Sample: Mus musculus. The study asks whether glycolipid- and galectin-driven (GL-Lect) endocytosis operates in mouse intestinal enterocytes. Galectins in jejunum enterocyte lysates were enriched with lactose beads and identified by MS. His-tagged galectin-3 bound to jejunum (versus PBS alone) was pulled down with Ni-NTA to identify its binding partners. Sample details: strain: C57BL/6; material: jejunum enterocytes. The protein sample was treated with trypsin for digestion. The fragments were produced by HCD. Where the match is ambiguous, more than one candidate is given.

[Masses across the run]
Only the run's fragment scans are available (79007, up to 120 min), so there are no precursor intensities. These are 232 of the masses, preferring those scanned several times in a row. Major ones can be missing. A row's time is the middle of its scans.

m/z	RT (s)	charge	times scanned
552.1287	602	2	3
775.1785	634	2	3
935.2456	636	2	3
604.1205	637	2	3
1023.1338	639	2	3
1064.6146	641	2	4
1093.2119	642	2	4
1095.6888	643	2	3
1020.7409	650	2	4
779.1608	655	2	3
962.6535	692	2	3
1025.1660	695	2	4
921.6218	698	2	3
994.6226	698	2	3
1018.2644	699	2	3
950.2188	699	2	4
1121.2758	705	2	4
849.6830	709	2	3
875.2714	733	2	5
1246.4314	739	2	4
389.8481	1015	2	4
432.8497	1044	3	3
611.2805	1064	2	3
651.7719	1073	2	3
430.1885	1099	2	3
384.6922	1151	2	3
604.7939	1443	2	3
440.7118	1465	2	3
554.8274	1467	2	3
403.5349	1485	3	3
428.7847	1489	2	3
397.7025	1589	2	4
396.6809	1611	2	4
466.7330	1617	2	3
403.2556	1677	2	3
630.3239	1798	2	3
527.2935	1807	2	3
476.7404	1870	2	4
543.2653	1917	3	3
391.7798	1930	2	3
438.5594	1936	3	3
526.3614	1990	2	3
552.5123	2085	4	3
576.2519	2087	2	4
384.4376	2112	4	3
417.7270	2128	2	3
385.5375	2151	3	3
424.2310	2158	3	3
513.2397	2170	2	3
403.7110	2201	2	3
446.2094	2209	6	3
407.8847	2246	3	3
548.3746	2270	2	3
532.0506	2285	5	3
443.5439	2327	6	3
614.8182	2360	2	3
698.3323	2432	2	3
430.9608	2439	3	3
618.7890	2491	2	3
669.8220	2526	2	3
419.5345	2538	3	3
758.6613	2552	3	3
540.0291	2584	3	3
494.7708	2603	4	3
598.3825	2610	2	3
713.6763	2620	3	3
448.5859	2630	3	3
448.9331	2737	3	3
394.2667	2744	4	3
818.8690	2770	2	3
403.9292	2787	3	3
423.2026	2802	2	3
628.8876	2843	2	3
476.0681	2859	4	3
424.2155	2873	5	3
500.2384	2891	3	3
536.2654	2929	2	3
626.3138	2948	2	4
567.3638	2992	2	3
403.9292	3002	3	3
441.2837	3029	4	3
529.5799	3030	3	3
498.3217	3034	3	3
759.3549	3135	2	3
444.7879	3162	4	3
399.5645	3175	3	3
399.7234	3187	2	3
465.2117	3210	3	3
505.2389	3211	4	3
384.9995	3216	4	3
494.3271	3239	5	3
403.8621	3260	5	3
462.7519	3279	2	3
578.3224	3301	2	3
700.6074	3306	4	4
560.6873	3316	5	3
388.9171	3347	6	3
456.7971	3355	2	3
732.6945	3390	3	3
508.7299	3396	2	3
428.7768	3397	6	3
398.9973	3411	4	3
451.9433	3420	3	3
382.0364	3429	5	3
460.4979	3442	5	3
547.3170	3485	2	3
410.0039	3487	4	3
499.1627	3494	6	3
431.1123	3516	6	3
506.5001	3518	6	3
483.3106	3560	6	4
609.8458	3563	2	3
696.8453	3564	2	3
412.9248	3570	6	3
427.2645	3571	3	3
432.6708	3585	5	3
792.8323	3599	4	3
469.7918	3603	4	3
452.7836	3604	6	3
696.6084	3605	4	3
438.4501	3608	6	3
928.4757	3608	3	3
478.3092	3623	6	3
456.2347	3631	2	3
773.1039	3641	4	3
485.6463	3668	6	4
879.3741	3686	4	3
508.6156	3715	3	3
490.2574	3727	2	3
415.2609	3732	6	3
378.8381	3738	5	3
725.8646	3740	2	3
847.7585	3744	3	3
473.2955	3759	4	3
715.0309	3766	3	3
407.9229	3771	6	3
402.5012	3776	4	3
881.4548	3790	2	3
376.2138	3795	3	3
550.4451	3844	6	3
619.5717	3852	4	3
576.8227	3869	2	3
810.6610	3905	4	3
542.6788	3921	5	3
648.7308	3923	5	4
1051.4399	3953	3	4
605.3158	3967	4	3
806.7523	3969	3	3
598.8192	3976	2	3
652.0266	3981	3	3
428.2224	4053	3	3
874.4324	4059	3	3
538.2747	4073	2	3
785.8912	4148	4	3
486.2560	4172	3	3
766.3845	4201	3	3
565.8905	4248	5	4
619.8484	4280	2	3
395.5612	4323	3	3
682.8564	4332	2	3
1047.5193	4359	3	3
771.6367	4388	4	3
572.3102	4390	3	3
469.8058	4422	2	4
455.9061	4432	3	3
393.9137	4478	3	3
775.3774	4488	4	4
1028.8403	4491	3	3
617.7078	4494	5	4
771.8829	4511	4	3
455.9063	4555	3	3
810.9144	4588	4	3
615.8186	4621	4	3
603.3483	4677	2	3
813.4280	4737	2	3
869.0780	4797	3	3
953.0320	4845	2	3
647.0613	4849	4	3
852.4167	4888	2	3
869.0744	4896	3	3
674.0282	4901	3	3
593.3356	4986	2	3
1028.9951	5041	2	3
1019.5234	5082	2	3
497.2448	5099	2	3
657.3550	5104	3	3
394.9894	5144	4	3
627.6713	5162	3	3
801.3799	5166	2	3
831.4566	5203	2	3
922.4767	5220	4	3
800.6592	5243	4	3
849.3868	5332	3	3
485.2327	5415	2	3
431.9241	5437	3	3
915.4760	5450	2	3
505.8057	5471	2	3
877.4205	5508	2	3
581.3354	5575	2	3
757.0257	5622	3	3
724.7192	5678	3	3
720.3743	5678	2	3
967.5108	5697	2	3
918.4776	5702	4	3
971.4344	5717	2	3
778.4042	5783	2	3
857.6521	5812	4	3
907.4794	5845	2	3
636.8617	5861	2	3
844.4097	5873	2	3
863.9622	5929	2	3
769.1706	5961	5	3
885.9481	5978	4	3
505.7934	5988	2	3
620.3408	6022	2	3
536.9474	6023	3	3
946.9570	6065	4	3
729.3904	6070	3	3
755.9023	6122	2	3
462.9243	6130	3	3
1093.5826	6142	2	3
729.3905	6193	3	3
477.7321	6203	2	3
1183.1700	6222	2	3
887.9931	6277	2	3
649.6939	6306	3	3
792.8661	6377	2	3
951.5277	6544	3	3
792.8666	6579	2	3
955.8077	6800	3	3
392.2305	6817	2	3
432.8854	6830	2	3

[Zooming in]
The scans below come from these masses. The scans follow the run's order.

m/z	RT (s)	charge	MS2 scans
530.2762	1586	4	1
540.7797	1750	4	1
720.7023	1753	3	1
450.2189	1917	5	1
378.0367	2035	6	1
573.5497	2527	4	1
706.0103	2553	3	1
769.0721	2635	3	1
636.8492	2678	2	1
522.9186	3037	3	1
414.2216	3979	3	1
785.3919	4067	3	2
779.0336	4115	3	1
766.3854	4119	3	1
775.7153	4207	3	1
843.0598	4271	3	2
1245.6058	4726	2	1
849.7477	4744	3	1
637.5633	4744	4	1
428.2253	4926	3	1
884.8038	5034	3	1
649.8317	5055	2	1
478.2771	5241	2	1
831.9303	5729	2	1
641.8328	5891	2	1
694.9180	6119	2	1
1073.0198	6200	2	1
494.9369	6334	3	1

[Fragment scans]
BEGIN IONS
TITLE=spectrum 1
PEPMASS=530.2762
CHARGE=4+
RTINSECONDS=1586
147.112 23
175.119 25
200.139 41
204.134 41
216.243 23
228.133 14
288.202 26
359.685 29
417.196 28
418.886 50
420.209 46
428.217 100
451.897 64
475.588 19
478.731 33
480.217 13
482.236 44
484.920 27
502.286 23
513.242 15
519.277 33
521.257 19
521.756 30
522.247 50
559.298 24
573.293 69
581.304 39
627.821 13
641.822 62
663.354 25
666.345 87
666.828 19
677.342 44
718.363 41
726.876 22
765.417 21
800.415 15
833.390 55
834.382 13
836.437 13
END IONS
Peptide candidates:
  DRPHEGTRPVHAVFVSEGK	90%
Fragment matches: [(147.11, "y1"), (204.13, "y2"), (420.21, "y4"), (428.22, "b11^3"), (451.90, "b12^3"), (484.92, "b13^3"), (519.28, "y5"), (573.29, "b10^2"), (641.82, "b11^2"), (666.35, "y6"), (677.34, "b12^2"), (718.36, "b13-NH3^2"), (726.88, "b13^2"), (765.42, "y7"), (800.42, "b14^2")]

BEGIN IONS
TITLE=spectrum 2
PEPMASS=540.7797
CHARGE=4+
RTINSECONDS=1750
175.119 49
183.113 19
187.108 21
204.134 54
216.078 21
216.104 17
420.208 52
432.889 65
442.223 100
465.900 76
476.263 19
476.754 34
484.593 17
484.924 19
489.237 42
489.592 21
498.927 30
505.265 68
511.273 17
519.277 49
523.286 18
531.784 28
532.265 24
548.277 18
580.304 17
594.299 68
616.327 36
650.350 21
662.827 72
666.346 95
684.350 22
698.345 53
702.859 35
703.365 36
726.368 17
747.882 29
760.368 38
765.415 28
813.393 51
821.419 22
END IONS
Peptide candidates:
  [Acetyl]-DRPHEGTRPVHAVFVSEGK	25%
Fragment matches: [(187.11, "y2-NH3"), (204.13, "y2"), (420.21, "y4"), (442.22, "b11^3"), (465.90, "b12^3"), (476.26, "y13^3"), (498.93, "b13^3"), (519.28, "y5"), (594.30, "b10^2"), (616.33, "y17^3"), (662.83, "b11^2"), (666.35, "y6"), (698.35, "b12^2"), (747.88, "b13^2"), (765.42, "y7"), (821.42, "b14^2")]

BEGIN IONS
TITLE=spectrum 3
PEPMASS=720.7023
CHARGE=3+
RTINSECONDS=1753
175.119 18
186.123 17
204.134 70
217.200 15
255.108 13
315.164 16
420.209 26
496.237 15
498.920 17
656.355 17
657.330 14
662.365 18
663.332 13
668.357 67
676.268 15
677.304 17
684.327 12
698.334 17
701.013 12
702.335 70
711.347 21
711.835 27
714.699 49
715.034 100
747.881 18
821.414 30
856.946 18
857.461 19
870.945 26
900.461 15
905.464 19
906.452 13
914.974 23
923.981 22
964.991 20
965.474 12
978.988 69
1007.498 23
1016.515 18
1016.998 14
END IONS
Peptide candidates:
  [Acetyl]-DRPHEGTRPVHAVFVSEGK	30%
Fragment matches: [(186.12, "y2-H2O"), (204.13, "y2"), (315.16, "y3-H2O"), (420.21, "y4"), (496.24, "b8^2"), (668.36, "y18^3"), (677.30, "b5"), (714.70, "precursor-H2O^3"), (715.03, "precursor-H2O^3+i"), (747.88, "b13^2"), (821.41, "b14^2"), (870.95, "b15^2"), (905.46, "b16-H2O^2"), (914.97, "y17-H2O^2"), (923.98, "y17^2"), (978.99, "b17^2"), (1007.50, "b18^2")]

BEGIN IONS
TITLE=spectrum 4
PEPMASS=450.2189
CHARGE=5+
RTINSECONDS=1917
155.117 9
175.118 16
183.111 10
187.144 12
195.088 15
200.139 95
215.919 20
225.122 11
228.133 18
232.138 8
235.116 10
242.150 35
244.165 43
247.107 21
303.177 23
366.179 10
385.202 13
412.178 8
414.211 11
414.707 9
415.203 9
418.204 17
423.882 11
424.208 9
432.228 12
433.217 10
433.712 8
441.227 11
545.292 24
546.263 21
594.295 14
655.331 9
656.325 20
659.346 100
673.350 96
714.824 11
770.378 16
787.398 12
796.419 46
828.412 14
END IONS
Peptide candidates:
  GHGGKPWVSDFNHPHYQAGR	90%
Fragment matches: [(175.12, "y1"), (195.09, "b2"), (232.14, "y2"), (303.18, "y3"), (366.18, "y6^2"), (414.21, "y4-NH3"), (414.71, "y7^2"), (594.30, "y5"), (714.82, "y12^2"), (828.41, "y7")]

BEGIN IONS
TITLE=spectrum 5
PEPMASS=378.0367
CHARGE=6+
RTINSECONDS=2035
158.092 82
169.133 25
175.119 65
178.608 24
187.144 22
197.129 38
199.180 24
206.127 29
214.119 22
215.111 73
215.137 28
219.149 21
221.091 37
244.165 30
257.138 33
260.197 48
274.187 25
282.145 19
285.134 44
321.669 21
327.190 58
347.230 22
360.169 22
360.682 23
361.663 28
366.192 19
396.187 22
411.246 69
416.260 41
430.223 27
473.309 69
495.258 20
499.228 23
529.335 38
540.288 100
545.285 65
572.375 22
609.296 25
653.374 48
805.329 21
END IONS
Peptide candidates:
  HFVDSHHQKPVNAIIEHVR	90%
Fragment matches: [(158.09, "y1-NH3"), (169.13, "internal PV-CO"), (175.12, "y1"), (197.13, "internal PV"), (206.13, "y3^2"), (214.12, "internal VN"), (257.14, "a2"), (274.19, "y2"), (285.13, "b2"), (327.19, "y5^2"), (366.19, "b3-H2O"), (411.25, "y3"), (499.23, "b4"), (540.29, "y4"), (653.37, "y5")]

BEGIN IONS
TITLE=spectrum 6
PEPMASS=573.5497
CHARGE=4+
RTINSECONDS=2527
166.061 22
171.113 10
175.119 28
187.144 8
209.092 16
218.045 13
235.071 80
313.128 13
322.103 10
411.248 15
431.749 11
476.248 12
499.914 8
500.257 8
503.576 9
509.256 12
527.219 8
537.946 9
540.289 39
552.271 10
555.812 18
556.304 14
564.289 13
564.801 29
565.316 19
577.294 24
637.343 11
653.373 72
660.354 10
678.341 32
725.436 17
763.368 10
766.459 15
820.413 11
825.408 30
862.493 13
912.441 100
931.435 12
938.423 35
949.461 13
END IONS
Peptide candidates:
  [Formyl]-HFVDSHHQKPVNAIIEHVR	35%
Fragment matches: [(166.06, "b1"), (175.12, "y1"), (313.13, "b2"), (411.25, "y3"), (509.26, "b13^3"), (527.22, "b4"), (540.29, "y4"), (653.37, "y5"), (660.35, "y17^3"), (763.37, "b13^2"), (766.46, "y6")]

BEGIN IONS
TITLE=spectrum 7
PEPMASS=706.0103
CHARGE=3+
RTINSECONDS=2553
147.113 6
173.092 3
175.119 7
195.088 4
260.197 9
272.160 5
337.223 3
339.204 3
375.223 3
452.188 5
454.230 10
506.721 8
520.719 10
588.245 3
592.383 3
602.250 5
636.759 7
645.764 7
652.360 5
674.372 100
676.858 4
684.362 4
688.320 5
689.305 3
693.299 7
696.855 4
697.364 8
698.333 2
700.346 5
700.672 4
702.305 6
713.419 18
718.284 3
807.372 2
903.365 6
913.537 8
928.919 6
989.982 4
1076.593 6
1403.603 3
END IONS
Peptide candidates:
  HGEQHEGQHYSIPLQDLK	99%
Fragment matches: [(147.11, "y1"), (195.09, "b2"), (260.20, "y2"), (339.20, "internal PLQ"), (375.22, "y3"), (452.19, "b4"), (454.23, "internal PLQD"), (520.72, "b9^2"), (602.25, "b10^2"), (636.76, "b11-H2O^2"), (645.76, "b11^2"), (693.30, "b12-H2O^2"), (702.31, "b12^2"), (713.42, "y6"), (718.28, "b6"), (807.37, "b14^2"), (903.37, "b8"), (913.54, "y8"), (928.92, "b16^2"), (989.98, "y17^2"), (1076.59, "y9"), (1403.60, "b12")]

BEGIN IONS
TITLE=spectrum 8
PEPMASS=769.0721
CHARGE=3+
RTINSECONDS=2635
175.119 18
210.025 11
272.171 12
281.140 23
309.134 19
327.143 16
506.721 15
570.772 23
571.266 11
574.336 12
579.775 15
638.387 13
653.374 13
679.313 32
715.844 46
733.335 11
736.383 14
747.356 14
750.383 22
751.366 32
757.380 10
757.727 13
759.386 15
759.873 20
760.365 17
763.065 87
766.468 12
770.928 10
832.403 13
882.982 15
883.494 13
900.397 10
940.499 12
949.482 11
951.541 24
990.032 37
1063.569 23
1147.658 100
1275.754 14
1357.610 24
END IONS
Compared with scan 5, the neutral mass is about 42.02 Da heavier. Shared peaks include scan 5's y1 and y5. Moved by the same mass: that scan's b2 to 327.14.
Peptide candidates:
  [Acetyl]-HFVDSHHQKPVNAIIEHVR	75%
Fragment matches: [(175.12, "y1"), (309.13, "b2-H2O"), (327.14, "b2"), (506.72, "b8-H2O^2"), (570.77, "b9-H2O^2"), (571.27, "b9-NH3^2"), (574.34, "y10^2"), (579.78, "b9^2"), (638.39, "y11^2"), (653.37, "y5"), (763.07, "precursor-H2O^3"), (766.47, "y6"), (770.93, "y13^2"), (882.98, "y15^2"), (940.50, "y16^2"), (951.54, "y8"), (990.03, "y17^2"), (1063.57, "y18^2"), (1147.66, "y10"), (1275.75, "y11")]

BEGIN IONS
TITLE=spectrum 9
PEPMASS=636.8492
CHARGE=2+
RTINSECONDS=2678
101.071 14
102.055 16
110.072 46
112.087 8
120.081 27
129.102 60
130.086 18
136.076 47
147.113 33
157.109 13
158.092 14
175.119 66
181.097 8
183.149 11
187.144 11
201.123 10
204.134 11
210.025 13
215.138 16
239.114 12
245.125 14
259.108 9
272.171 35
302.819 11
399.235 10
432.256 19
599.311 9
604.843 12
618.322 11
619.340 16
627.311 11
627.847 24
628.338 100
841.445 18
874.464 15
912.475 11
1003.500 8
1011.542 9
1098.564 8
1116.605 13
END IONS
Peptide candidates:
  RLEAELEAVSR	99%
Fragment matches: [(102.06, "imm. E"), (112.09, "imm. R-NH3"), (157.11, "y1-H2O"), (158.09, "y1-NH3"), (175.12, "y1"), (245.13, "y2-NH3"), (399.24, "b3"), (432.26, "y4"), (599.31, "b5"), (627.85, "precursor-H2O^2"), (628.34, "precursor-NH3^2"), (841.45, "b7"), (874.46, "y8"), (912.48, "b8"), (1003.50, "y9"), (1011.54, "b9"), (1098.56, "b10"), (1116.61, "y10")]

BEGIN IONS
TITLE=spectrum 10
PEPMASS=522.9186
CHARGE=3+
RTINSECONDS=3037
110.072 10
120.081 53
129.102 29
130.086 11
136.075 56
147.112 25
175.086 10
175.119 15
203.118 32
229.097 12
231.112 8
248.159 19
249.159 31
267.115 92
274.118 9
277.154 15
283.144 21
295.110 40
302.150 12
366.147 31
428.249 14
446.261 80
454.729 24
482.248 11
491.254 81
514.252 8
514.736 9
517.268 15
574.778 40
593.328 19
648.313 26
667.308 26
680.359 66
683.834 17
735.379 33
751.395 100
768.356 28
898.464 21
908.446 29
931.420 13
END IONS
Peptide candidates:
  EAAFDETERELTR	90%
Fragment matches: [(120.08, "imm. F"), (175.12, "y1"), (517.27, "y8^2"), (574.78, "y9^2"), (648.31, "y10^2"), (683.83, "y11^2")]
Probably mixed in: M[Oxidation]FASFPTTK (2+), giving y1 147.11, y2 248.16, b2 295.11, b3 366.15, y4 446.26, y5 593.33, y6 680.36, y7 751.40, y8 898.46

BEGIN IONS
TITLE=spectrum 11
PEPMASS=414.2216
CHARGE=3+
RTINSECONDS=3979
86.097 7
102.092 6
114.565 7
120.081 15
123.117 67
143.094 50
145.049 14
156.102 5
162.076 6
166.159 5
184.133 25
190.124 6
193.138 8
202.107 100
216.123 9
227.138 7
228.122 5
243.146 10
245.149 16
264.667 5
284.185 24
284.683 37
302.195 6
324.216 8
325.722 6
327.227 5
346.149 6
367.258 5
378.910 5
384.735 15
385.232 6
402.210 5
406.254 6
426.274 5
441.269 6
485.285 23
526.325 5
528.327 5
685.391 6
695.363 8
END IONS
Peptide candidates:
  VFDAIMNFRK	60%
Fragment matches: [(86.10, "imm. L/I"), (120.08, "imm. F"), (695.36, "y5")]

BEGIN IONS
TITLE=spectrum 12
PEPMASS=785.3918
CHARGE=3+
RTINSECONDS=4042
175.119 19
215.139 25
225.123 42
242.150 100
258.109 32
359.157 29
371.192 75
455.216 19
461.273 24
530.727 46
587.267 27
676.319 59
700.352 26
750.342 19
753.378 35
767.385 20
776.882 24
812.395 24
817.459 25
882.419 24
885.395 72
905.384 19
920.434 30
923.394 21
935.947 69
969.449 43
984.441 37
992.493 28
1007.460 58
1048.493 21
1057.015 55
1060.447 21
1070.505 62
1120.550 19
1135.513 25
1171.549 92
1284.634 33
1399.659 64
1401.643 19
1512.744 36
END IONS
Peptide candidates:
  IQEITEQLDITTSEYEKE[Carbamidomethyl]K	50%
  IQEITEQLDITTSEYEK[Carbamidomethyl]EK	20%
Fragment matches (first sequence): [(215.14, "internal IT"), (225.12, "b2-NH3"), (242.15, "b2"), (258.11, "internal QE"), (359.16, "internal TEQ"), (371.19, "b3"), (461.27, "y3"), (753.38, "y5"), (812.40, "y13-NH3^2"), (882.42, "y6"), (935.95, "y15^2"), (969.45, "y7"), (992.49, "y16^2"), (1048.49, "y17-NH3^2"), (1057.02, "y17^2"), (1070.51, "y8"), (1171.55, "y9"), (1284.63, "y10"), (1399.66, "y11"), (1512.74, "y12")]

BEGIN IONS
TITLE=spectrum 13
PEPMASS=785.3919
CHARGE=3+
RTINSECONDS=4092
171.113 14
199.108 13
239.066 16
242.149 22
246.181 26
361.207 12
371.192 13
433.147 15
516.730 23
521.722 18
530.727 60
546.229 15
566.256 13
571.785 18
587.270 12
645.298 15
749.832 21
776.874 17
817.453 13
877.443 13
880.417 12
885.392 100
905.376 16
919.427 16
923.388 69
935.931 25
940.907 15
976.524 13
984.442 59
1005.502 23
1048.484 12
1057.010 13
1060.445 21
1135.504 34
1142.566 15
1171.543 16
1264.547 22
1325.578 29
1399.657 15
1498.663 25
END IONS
Peptide candidates:
  IQEITEQLDITTSEYE[Carbamidomethyl]KEK	10%
  IQEITEQLDITTSE[Carbamidomethyl]YEKEK	10%
  IQEITEQLDITTSEYEKE[Carbamidomethyl]K	10%
Fragment matches (first sequence): [(242.15, "b2"), (371.19, "b3"), (1057.01, "y17^2"), (1171.54, "y9"), (1399.66, "y11")]

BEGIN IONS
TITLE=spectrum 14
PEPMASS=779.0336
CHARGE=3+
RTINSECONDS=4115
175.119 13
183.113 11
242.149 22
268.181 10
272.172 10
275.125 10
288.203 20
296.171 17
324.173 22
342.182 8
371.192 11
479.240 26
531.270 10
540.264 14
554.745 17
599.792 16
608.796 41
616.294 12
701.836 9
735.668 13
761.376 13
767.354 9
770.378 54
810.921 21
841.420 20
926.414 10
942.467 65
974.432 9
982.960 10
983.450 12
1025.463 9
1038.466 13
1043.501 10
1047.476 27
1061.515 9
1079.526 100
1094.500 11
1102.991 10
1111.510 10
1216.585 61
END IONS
Peptide candidates:
  IQEITEQLDITTSEYEKEK with a calcium ion in place of two protons (+37.947 Da); the site is not settled	40%
Fragment matches: [(242.15, "b2"), (371.19, "b3"), (926.41, "y15^2"), (974.43, "y16-NH3^2"), (982.96, "y16^2"), (1038.47, "y17-H2O^2"), (1047.48, "y17^2"), (1102.99, "y18-NH3^2"), (1111.51, "y18^2")]

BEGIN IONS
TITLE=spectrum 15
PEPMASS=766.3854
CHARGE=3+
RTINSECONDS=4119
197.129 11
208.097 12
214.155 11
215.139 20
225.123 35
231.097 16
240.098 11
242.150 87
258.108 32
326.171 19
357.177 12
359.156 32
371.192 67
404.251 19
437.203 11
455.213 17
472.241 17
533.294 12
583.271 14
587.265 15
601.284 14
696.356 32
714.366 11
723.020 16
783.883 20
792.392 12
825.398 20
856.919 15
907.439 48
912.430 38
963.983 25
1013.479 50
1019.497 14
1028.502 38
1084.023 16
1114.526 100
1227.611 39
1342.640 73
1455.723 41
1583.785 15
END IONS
Peptide candidates:
  IQEITEQLDITTSEYEKEK	99%
Fragment matches: [(197.13, "internal IT-H2O"), (214.16, "a2"), (215.14, "internal IT"), (225.12, "b2-NH3"), (231.10, "internal TE"), (240.10, "internal QE-H2O"), (242.15, "b2"), (258.11, "internal QE"), (357.18, "internal QLD"), (359.16, "internal TEQ"), (371.19, "b3"), (404.25, "y3"), (472.24, "internal QEIT"), (533.29, "y4"), (696.36, "y5"), (714.37, "b6"), (783.88, "y13-NH3^2"), (792.39, "y13^2"), (825.40, "y6"), (856.92, "y14^2"), (907.44, "y15^2"), (912.43, "y7"), (963.98, "y16^2"), (1013.48, "y8"), (1019.50, "y17-H2O^2"), (1028.50, "y17^2"), (1084.02, "y18-NH3^2"), (1114.53, "y9"), (1227.61, "y10"), (1342.64, "y11"), (1455.72, "y12"), (1583.79, "y13")]

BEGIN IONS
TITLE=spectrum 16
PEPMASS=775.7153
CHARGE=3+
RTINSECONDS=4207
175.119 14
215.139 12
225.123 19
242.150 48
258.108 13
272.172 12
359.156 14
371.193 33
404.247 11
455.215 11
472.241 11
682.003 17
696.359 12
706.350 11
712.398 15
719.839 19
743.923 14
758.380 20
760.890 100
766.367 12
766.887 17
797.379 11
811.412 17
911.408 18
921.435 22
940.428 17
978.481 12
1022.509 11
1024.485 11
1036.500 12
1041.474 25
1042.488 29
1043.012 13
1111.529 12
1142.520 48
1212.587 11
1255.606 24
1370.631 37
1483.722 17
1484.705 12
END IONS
Against scan 15, the neutral mass is about 27.99 Da heavier. Recurring here: scan 15's b2, b3, y3 and y5. Moved by the same mass: scan 15's y7 to 940.43, y8 to 1041.47, y9 to 1142.52, y10 to 1255.61, y11 to 1370.63.
Peptide candidates:
  IQEITEQLDITTS[Formyl]EYEKEK	85%
Fragment matches: [(215.14, "internal IT"), (225.12, "b2-NH3"), (242.15, "b2"), (258.11, "internal QE"), (359.16, "internal TEQ"), (371.19, "b3"), (404.25, "y3"), (472.24, "internal QEIT"), (696.36, "y5"), (797.38, "y13-H2O^2"), (921.44, "y15^2"), (940.43, "y7"), (1041.47, "y8"), (1142.52, "y9"), (1255.61, "y10"), (1370.63, "y11"), (1483.72, "y12")]

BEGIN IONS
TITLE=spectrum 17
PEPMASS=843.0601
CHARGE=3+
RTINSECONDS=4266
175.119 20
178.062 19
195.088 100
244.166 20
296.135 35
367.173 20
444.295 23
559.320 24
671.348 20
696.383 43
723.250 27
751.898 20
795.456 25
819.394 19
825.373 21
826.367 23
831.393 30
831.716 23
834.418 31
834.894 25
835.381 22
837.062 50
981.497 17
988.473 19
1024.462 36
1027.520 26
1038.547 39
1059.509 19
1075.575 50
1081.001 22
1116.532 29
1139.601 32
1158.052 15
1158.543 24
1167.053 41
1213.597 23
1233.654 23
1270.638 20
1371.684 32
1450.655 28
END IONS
Peptide candidates:
  GHTAISYC[Carbamidomethyl]HETMTGWVHDVLGR	99%
Fragment matches: [(175.12, "y1"), (195.09, "b2"), (296.14, "b3"), (367.17, "b4"), (444.30, "y4"), (559.32, "y5"), (696.38, "y6"), (795.46, "y7"), (819.39, "y14^2"), (837.06, "precursor-H2O^3"), (1024.46, "y17^2"), (1038.55, "y9"), (1081.00, "y18^2"), (1116.53, "y19^2"), (1139.60, "y10"), (1158.05, "y20-H2O^2"), (1158.54, "y20-NH3^2"), (1167.05, "y20^2"), (1270.64, "y11"), (1371.68, "y12")]

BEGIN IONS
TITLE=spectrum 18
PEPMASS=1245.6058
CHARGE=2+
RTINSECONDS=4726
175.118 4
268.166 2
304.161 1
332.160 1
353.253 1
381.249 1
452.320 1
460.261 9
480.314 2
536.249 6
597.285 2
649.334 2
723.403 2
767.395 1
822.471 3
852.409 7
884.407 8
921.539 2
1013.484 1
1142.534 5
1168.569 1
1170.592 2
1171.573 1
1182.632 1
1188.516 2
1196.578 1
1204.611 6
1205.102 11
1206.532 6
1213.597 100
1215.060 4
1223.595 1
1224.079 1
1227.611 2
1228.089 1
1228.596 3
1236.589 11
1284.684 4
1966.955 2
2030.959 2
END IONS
Peptide candidates:
  GPLLVQDVVFTDEM[Oxidation]AHFDRER	99%
Fragment matches: [(175.12, "y1"), (268.17, "b3"), (304.16, "y2"), (353.25, "a4"), (381.25, "b4"), (452.32, "a5"), (460.26, "y3"), (480.31, "b5"), (723.40, "b7"), (822.47, "b8"), (852.41, "y14-CH4SO^2"), (884.41, "y14^2"), (921.54, "b9"), (1013.48, "y8-CH4SO"), (1142.53, "y9-CH4SO"), (1168.57, "y19^2"), (1188.52, "y9-H2O"), (1206.53, "y9"), (1284.68, "b12"), (1966.96, "b18-CH4SO"), (2030.96, "b18")]

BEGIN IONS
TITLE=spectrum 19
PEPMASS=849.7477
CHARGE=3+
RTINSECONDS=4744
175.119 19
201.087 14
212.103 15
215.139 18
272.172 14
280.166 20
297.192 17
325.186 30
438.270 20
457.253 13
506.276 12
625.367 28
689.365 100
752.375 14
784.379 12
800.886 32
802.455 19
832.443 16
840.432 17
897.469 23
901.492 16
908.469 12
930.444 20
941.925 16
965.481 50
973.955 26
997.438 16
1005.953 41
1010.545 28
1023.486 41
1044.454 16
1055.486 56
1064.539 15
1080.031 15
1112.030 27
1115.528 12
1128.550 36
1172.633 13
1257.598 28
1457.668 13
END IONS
Peptide candidates:
  [Carbamidomethyl]-GPLLVQDVVFTDEM[Oxidation]AHFDRER	35%
Fragment matches: [(175.12, "y1"), (212.10, "b2"), (297.19, "a3"), (325.19, "b3"), (438.27, "b4"), (941.93, "y15^2"), (973.96, "y16-CH4SO^2"), (997.44, "y16-NH3^2"), (1005.95, "y16^2"), (1023.49, "y17-CH4SO^2"), (1055.49, "y17^2"), (1080.03, "y18-CH4SO^2"), (1112.03, "y18^2")]

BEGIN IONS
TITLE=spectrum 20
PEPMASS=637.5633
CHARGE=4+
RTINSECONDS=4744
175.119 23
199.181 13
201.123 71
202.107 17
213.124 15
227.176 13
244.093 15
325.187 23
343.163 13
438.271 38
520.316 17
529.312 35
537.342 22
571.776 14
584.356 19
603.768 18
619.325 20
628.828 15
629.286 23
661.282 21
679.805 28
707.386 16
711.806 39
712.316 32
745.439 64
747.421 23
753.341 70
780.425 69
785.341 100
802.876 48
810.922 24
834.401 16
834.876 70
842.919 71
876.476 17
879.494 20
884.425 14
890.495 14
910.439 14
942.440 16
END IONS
Against scan 18, this peptide measures about 57.03 Da heavier. Recurring here: scan 18's y1. Shifted by that mass: scan 18's b3 to 325.19, b4 to 438.27, b5 to 537.34, b7 to 780.43, b8 to 879.49.
Peptide candidates:
  [Carbamidomethyl]-GPLLVQDVVFTDEM[Oxidation]AHFDRER	70%
Fragment matches: [(175.12, "y1"), (325.19, "b3"), (343.16, "internal VQD"), (438.27, "b4"), (537.34, "b5"), (603.77, "y9^2"), (629.29, "y10-CH4SO^2"), (661.28, "y10^2"), (679.81, "y11-CH4SO^2"), (711.81, "y11^2"), (753.34, "y12-CH4SO^2"), (780.43, "b7"), (785.34, "y12^2"), (802.88, "y13-CH4SO^2"), (834.88, "y13^2"), (879.49, "b8")]

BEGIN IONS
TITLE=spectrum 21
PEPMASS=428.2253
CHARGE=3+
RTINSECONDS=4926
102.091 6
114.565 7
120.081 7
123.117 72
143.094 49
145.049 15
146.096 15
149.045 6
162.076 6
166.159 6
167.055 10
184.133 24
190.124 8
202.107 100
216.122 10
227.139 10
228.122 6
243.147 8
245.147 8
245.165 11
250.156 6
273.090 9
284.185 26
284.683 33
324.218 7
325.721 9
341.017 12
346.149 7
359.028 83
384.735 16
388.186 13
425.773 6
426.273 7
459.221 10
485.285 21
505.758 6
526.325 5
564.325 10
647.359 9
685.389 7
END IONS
Peptide candidates:
  [Delta:H(2)C(2)]-VFDAIM[Oxidation]NFRK	40%
Fragment matches: [(120.08, "imm. F"), (245.17, "a2"), (388.19, "b3"), (459.22, "b4"), (505.76, "y8^2"), (564.33, "y4"), (647.36, "y5-CH4SO")]

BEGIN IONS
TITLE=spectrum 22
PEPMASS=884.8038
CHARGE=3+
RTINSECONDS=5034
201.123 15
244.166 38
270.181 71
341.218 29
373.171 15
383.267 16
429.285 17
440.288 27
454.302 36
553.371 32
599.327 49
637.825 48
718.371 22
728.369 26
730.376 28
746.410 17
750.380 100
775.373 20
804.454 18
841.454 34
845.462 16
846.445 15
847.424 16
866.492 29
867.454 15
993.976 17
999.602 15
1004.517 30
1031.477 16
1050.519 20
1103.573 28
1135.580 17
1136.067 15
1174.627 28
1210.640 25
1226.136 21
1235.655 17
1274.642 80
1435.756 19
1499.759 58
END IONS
Peptide candidates:
  GVLIAVLDTGVDPGAPGM[Oxidation]QVTTDGKPK	90%
Fragment matches: [(201.12, "internal VT"), (244.17, "y2"), (270.18, "b3"), (373.17, "internal DTGV"), (383.27, "b4"), (429.29, "y4"), (454.30, "b5"), (553.37, "b6"), (637.83, "y12^2"), (746.41, "y7"), (750.38, "y15^2"), (993.98, "y20^2"), (1050.52, "y21^2"), (1103.57, "y23-CH4SO^2"), (1135.58, "y23^2"), (1210.64, "y12-CH4SO"), (1274.64, "y12"), (1435.76, "y15-CH4SO"), (1499.76, "y15")]

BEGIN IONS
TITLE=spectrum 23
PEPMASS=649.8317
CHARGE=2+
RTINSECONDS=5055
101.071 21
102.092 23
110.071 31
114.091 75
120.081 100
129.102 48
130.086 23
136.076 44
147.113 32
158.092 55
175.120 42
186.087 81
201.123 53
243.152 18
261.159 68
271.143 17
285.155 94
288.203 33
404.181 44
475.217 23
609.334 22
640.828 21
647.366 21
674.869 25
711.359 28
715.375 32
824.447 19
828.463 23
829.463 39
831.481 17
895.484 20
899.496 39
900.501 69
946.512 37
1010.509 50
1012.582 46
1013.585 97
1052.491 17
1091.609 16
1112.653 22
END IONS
Peptide candidates:
  [Acetyl]-VFDAIM[Oxidation]NFRK	90%
Fragment matches: [(114.09, "a1"), (120.08, "imm. F"), (129.10, "y1-H2O"), (130.09, "y1-NH3"), (147.11, "y1"), (261.16, "a2"), (271.14, "b2-H2O"), (404.18, "b3"), (475.22, "b4"), (640.83, "precursor-H2O^2"), (647.37, "y5-CH4SO"), (711.36, "y5"), (824.45, "y6"), (831.48, "y7-CH4SO"), (895.48, "y7"), (946.51, "y8-CH4SO"), (1010.51, "y8")]

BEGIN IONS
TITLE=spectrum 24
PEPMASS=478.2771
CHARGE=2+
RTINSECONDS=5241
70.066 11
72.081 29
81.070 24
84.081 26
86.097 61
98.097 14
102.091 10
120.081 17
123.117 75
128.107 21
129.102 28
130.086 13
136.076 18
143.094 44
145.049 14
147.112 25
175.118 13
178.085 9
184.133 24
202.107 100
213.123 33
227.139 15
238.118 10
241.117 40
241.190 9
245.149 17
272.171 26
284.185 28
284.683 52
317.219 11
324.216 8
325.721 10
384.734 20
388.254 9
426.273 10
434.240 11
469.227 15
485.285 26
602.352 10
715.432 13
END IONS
Peptide candidates:
  [Delta:H(2)C(2)]-VDLDVAGLK	85%
Fragment matches: [(72.08, "imm. V"), (84.08, "imm. K-NH3"), (86.10, "imm. L/I"), (98.10, "a1"), (129.10, "y1-H2O"), (130.09, "y1-NH3"), (147.11, "y1"), (213.12, "a2"), (241.12, "b2"), (317.22, "y3"), (388.25, "y4"), (469.23, "b4"), (602.35, "y6"), (715.43, "y7")]

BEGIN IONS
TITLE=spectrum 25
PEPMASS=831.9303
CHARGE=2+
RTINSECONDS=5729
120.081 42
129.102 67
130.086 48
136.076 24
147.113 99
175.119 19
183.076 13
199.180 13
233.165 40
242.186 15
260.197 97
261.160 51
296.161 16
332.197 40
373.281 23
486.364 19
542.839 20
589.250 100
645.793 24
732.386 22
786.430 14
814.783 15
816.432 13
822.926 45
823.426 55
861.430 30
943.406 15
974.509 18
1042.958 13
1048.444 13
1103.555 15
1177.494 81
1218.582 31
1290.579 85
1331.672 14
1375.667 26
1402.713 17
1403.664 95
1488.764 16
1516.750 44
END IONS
Peptide candidates:
  LFALDELESAEVAGAK	99%
Fragment matches: [(120.08, "imm. F"), (129.10, "y1-H2O"), (130.09, "y1-NH3"), (147.11, "y1"), (233.17, "a2"), (261.16, "b2"), (332.20, "b3"), (732.39, "y8"), (822.93, "precursor-H2O^2"), (823.43, "precursor-NH3^2"), (861.43, "y9"), (974.51, "y10"), (1103.56, "y11"), (1218.58, "b11"), (1331.67, "y13"), (1402.71, "y14"), (1488.76, "a15"), (1516.75, "b15")]

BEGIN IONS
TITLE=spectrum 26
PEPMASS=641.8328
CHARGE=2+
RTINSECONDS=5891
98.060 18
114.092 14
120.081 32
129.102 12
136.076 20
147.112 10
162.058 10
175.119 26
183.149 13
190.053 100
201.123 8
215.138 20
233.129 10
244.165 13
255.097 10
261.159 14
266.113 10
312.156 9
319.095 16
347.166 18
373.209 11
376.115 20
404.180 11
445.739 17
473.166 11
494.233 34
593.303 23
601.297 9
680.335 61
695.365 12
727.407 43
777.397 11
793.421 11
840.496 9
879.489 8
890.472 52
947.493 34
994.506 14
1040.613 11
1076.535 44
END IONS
Peptide candidates:
  [Acetyl]-VFDAIMNFRK	40%
Fragment matches: [(114.09, "a1"), (120.08, "imm. F"), (129.10, "y1-H2O"), (147.11, "y1"), (261.16, "a2"), (404.18, "b3"), (695.37, "y5"), (879.49, "y7"), (994.51, "y8")]

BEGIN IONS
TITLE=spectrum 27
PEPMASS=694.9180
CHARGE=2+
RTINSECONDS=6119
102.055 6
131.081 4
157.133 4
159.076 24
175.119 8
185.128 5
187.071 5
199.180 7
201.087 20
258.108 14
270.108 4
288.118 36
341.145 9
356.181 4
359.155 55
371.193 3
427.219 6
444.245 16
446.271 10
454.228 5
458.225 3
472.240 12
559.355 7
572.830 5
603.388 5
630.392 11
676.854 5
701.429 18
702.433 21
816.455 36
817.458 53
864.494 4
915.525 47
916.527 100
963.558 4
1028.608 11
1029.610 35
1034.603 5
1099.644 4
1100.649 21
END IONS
Peptide candidates:
  ILQAVNFPFLVK	60%
Fragment matches: [(199.18, "a2"), (603.39, "y5"), (864.49, "y7"), (963.56, "y8"), (1034.60, "y9")]
Probably mixed in: TGEAIVDAALSALR (2+), giving b2 159.08, y1 175.12, b3 288.12, b4 359.16, y4 446.27, b5 472.24, y5 559.36, y6 630.39, y7 701.43, y8 816.46, y9 915.53, y10 1028.61, y11 1099.64

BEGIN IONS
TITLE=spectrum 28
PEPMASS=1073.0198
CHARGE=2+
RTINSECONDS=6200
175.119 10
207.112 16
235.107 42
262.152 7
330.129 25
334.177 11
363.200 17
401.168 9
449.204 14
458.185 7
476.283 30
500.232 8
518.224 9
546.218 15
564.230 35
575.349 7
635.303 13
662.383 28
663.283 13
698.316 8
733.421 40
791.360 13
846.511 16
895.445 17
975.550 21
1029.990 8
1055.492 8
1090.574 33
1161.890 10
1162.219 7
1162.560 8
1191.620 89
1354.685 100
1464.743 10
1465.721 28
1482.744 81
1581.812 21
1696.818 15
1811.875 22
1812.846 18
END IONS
Peptide candidates:
  YAVDDVQYTDEIASVLTSR	99%
Fragment matches: [(175.12, "y1"), (207.11, "a2"), (235.11, "b2"), (262.15, "y2"), (330.13, "internal VDD"), (334.18, "b3"), (363.20, "y3"), (401.17, "internal AVDD"), (449.20, "b4"), (458.19, "internal DDVQ"), (476.28, "y4"), (546.22, "b5-H2O"), (564.23, "b5"), (575.35, "y5"), (662.38, "y6"), (733.42, "y7"), (791.36, "b7"), (846.51, "y8"), (975.55, "y9"), (1090.57, "y10"), (1191.62, "y11"), (1354.69, "y12"), (1464.74, "y13-H2O"), (1465.72, "y13-NH3"), (1482.74, "y13"), (1581.81, "y14"), (1811.88, "y16")]

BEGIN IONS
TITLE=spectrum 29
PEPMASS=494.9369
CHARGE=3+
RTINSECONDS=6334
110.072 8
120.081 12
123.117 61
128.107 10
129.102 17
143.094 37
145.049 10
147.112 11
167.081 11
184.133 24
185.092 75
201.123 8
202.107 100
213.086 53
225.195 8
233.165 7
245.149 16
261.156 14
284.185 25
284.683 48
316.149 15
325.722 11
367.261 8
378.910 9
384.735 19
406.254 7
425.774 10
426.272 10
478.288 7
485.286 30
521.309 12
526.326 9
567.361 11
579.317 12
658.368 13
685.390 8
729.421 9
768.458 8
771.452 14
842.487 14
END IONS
Peptide candidates:
  [Delta:H(2)C(2)]-DALSDLALHFLNK	80%
Fragment matches: [(110.07, "imm. H"), (120.08, "imm. F"), (129.10, "y1-H2O"), (147.11, "y1"), (185.09, "a2"), (213.09, "b2"), (261.16, "y2"), (316.15, "internal LSD"), (478.29, "y8^2"), (521.31, "y4"), (579.32, "y10^2"), (658.37, "y5"), (771.45, "y6"), (842.49, "y7")]

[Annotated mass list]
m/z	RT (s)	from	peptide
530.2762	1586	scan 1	DRPHEGTRPVHAVFVSEGK
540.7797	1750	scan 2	[Acetyl]-DRPHEGTRPVHAVFVSEGK (only a guess)
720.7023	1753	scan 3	[Acetyl]-DRPHEGTRPVHAVFVSEGK (only a guess)
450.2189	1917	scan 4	GHGGKPWVSDFNHPHYQAGR
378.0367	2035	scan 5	HFVDSHHQKPVNAIIEHVR
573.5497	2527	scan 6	[Formyl]-HFVDSHHQKPVNAIIEHVR (only a guess)
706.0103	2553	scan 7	HGEQHEGQHYSIPLQDLK
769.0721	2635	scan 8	[Acetyl]-HFVDSHHQKPVNAIIEHVR (uncertain)
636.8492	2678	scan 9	RLEAELEAVSR
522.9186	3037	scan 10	EAAFDETERELTR
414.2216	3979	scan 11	VFDAIMNFRK (uncertain)
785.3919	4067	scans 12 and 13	IQEITEQLDITTSEYEKE[Carbamidomethyl]K (only a guess)
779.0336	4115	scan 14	IQEITEQLDITTSEYEKEK + a calcium ion in place of two protons (+37.947 Da) (site open) (only a guess)
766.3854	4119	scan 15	IQEITEQLDITTSEYEKEK
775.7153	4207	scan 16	IQEITEQLDITTS[Formyl]EYEKEK
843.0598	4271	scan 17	GHTAISYC[Carbamidomethyl]HETMTGWVHDVLGR
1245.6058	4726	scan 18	GPLLVQDVVFTDEM[Oxidation]AHFDRER
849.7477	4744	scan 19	[Carbamidomethyl]-GPLLVQDVVFTDEM[Oxidation]AHFDRER (only a guess)
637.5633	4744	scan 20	[Carbamidomethyl]-GPLLVQDVVFTDEM[Oxidation]AHFDRER (uncertain)
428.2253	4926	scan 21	[Delta:H(2)C(2)]-VFDAIM[Oxidation]NFRK (only a guess)
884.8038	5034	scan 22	GVLIAVLDTGVDPGAPGM[Oxidation]QVTTDGKPK
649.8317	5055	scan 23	[Acetyl]-VFDAIM[Oxidation]NFRK
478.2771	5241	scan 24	[Delta:H(2)C(2)]-VDLDVAGLK
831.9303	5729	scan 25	LFALDELESAEVAGAK
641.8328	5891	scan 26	[Acetyl]-VFDAIMNFRK (only a guess)
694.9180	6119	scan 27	ILQAVNFPFLVK (uncertain)
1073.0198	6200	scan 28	YAVDDVQYTDEIASVLTSR
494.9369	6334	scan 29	[Delta:H(2)C(2)]-DALSDLALHFLNK (uncertain)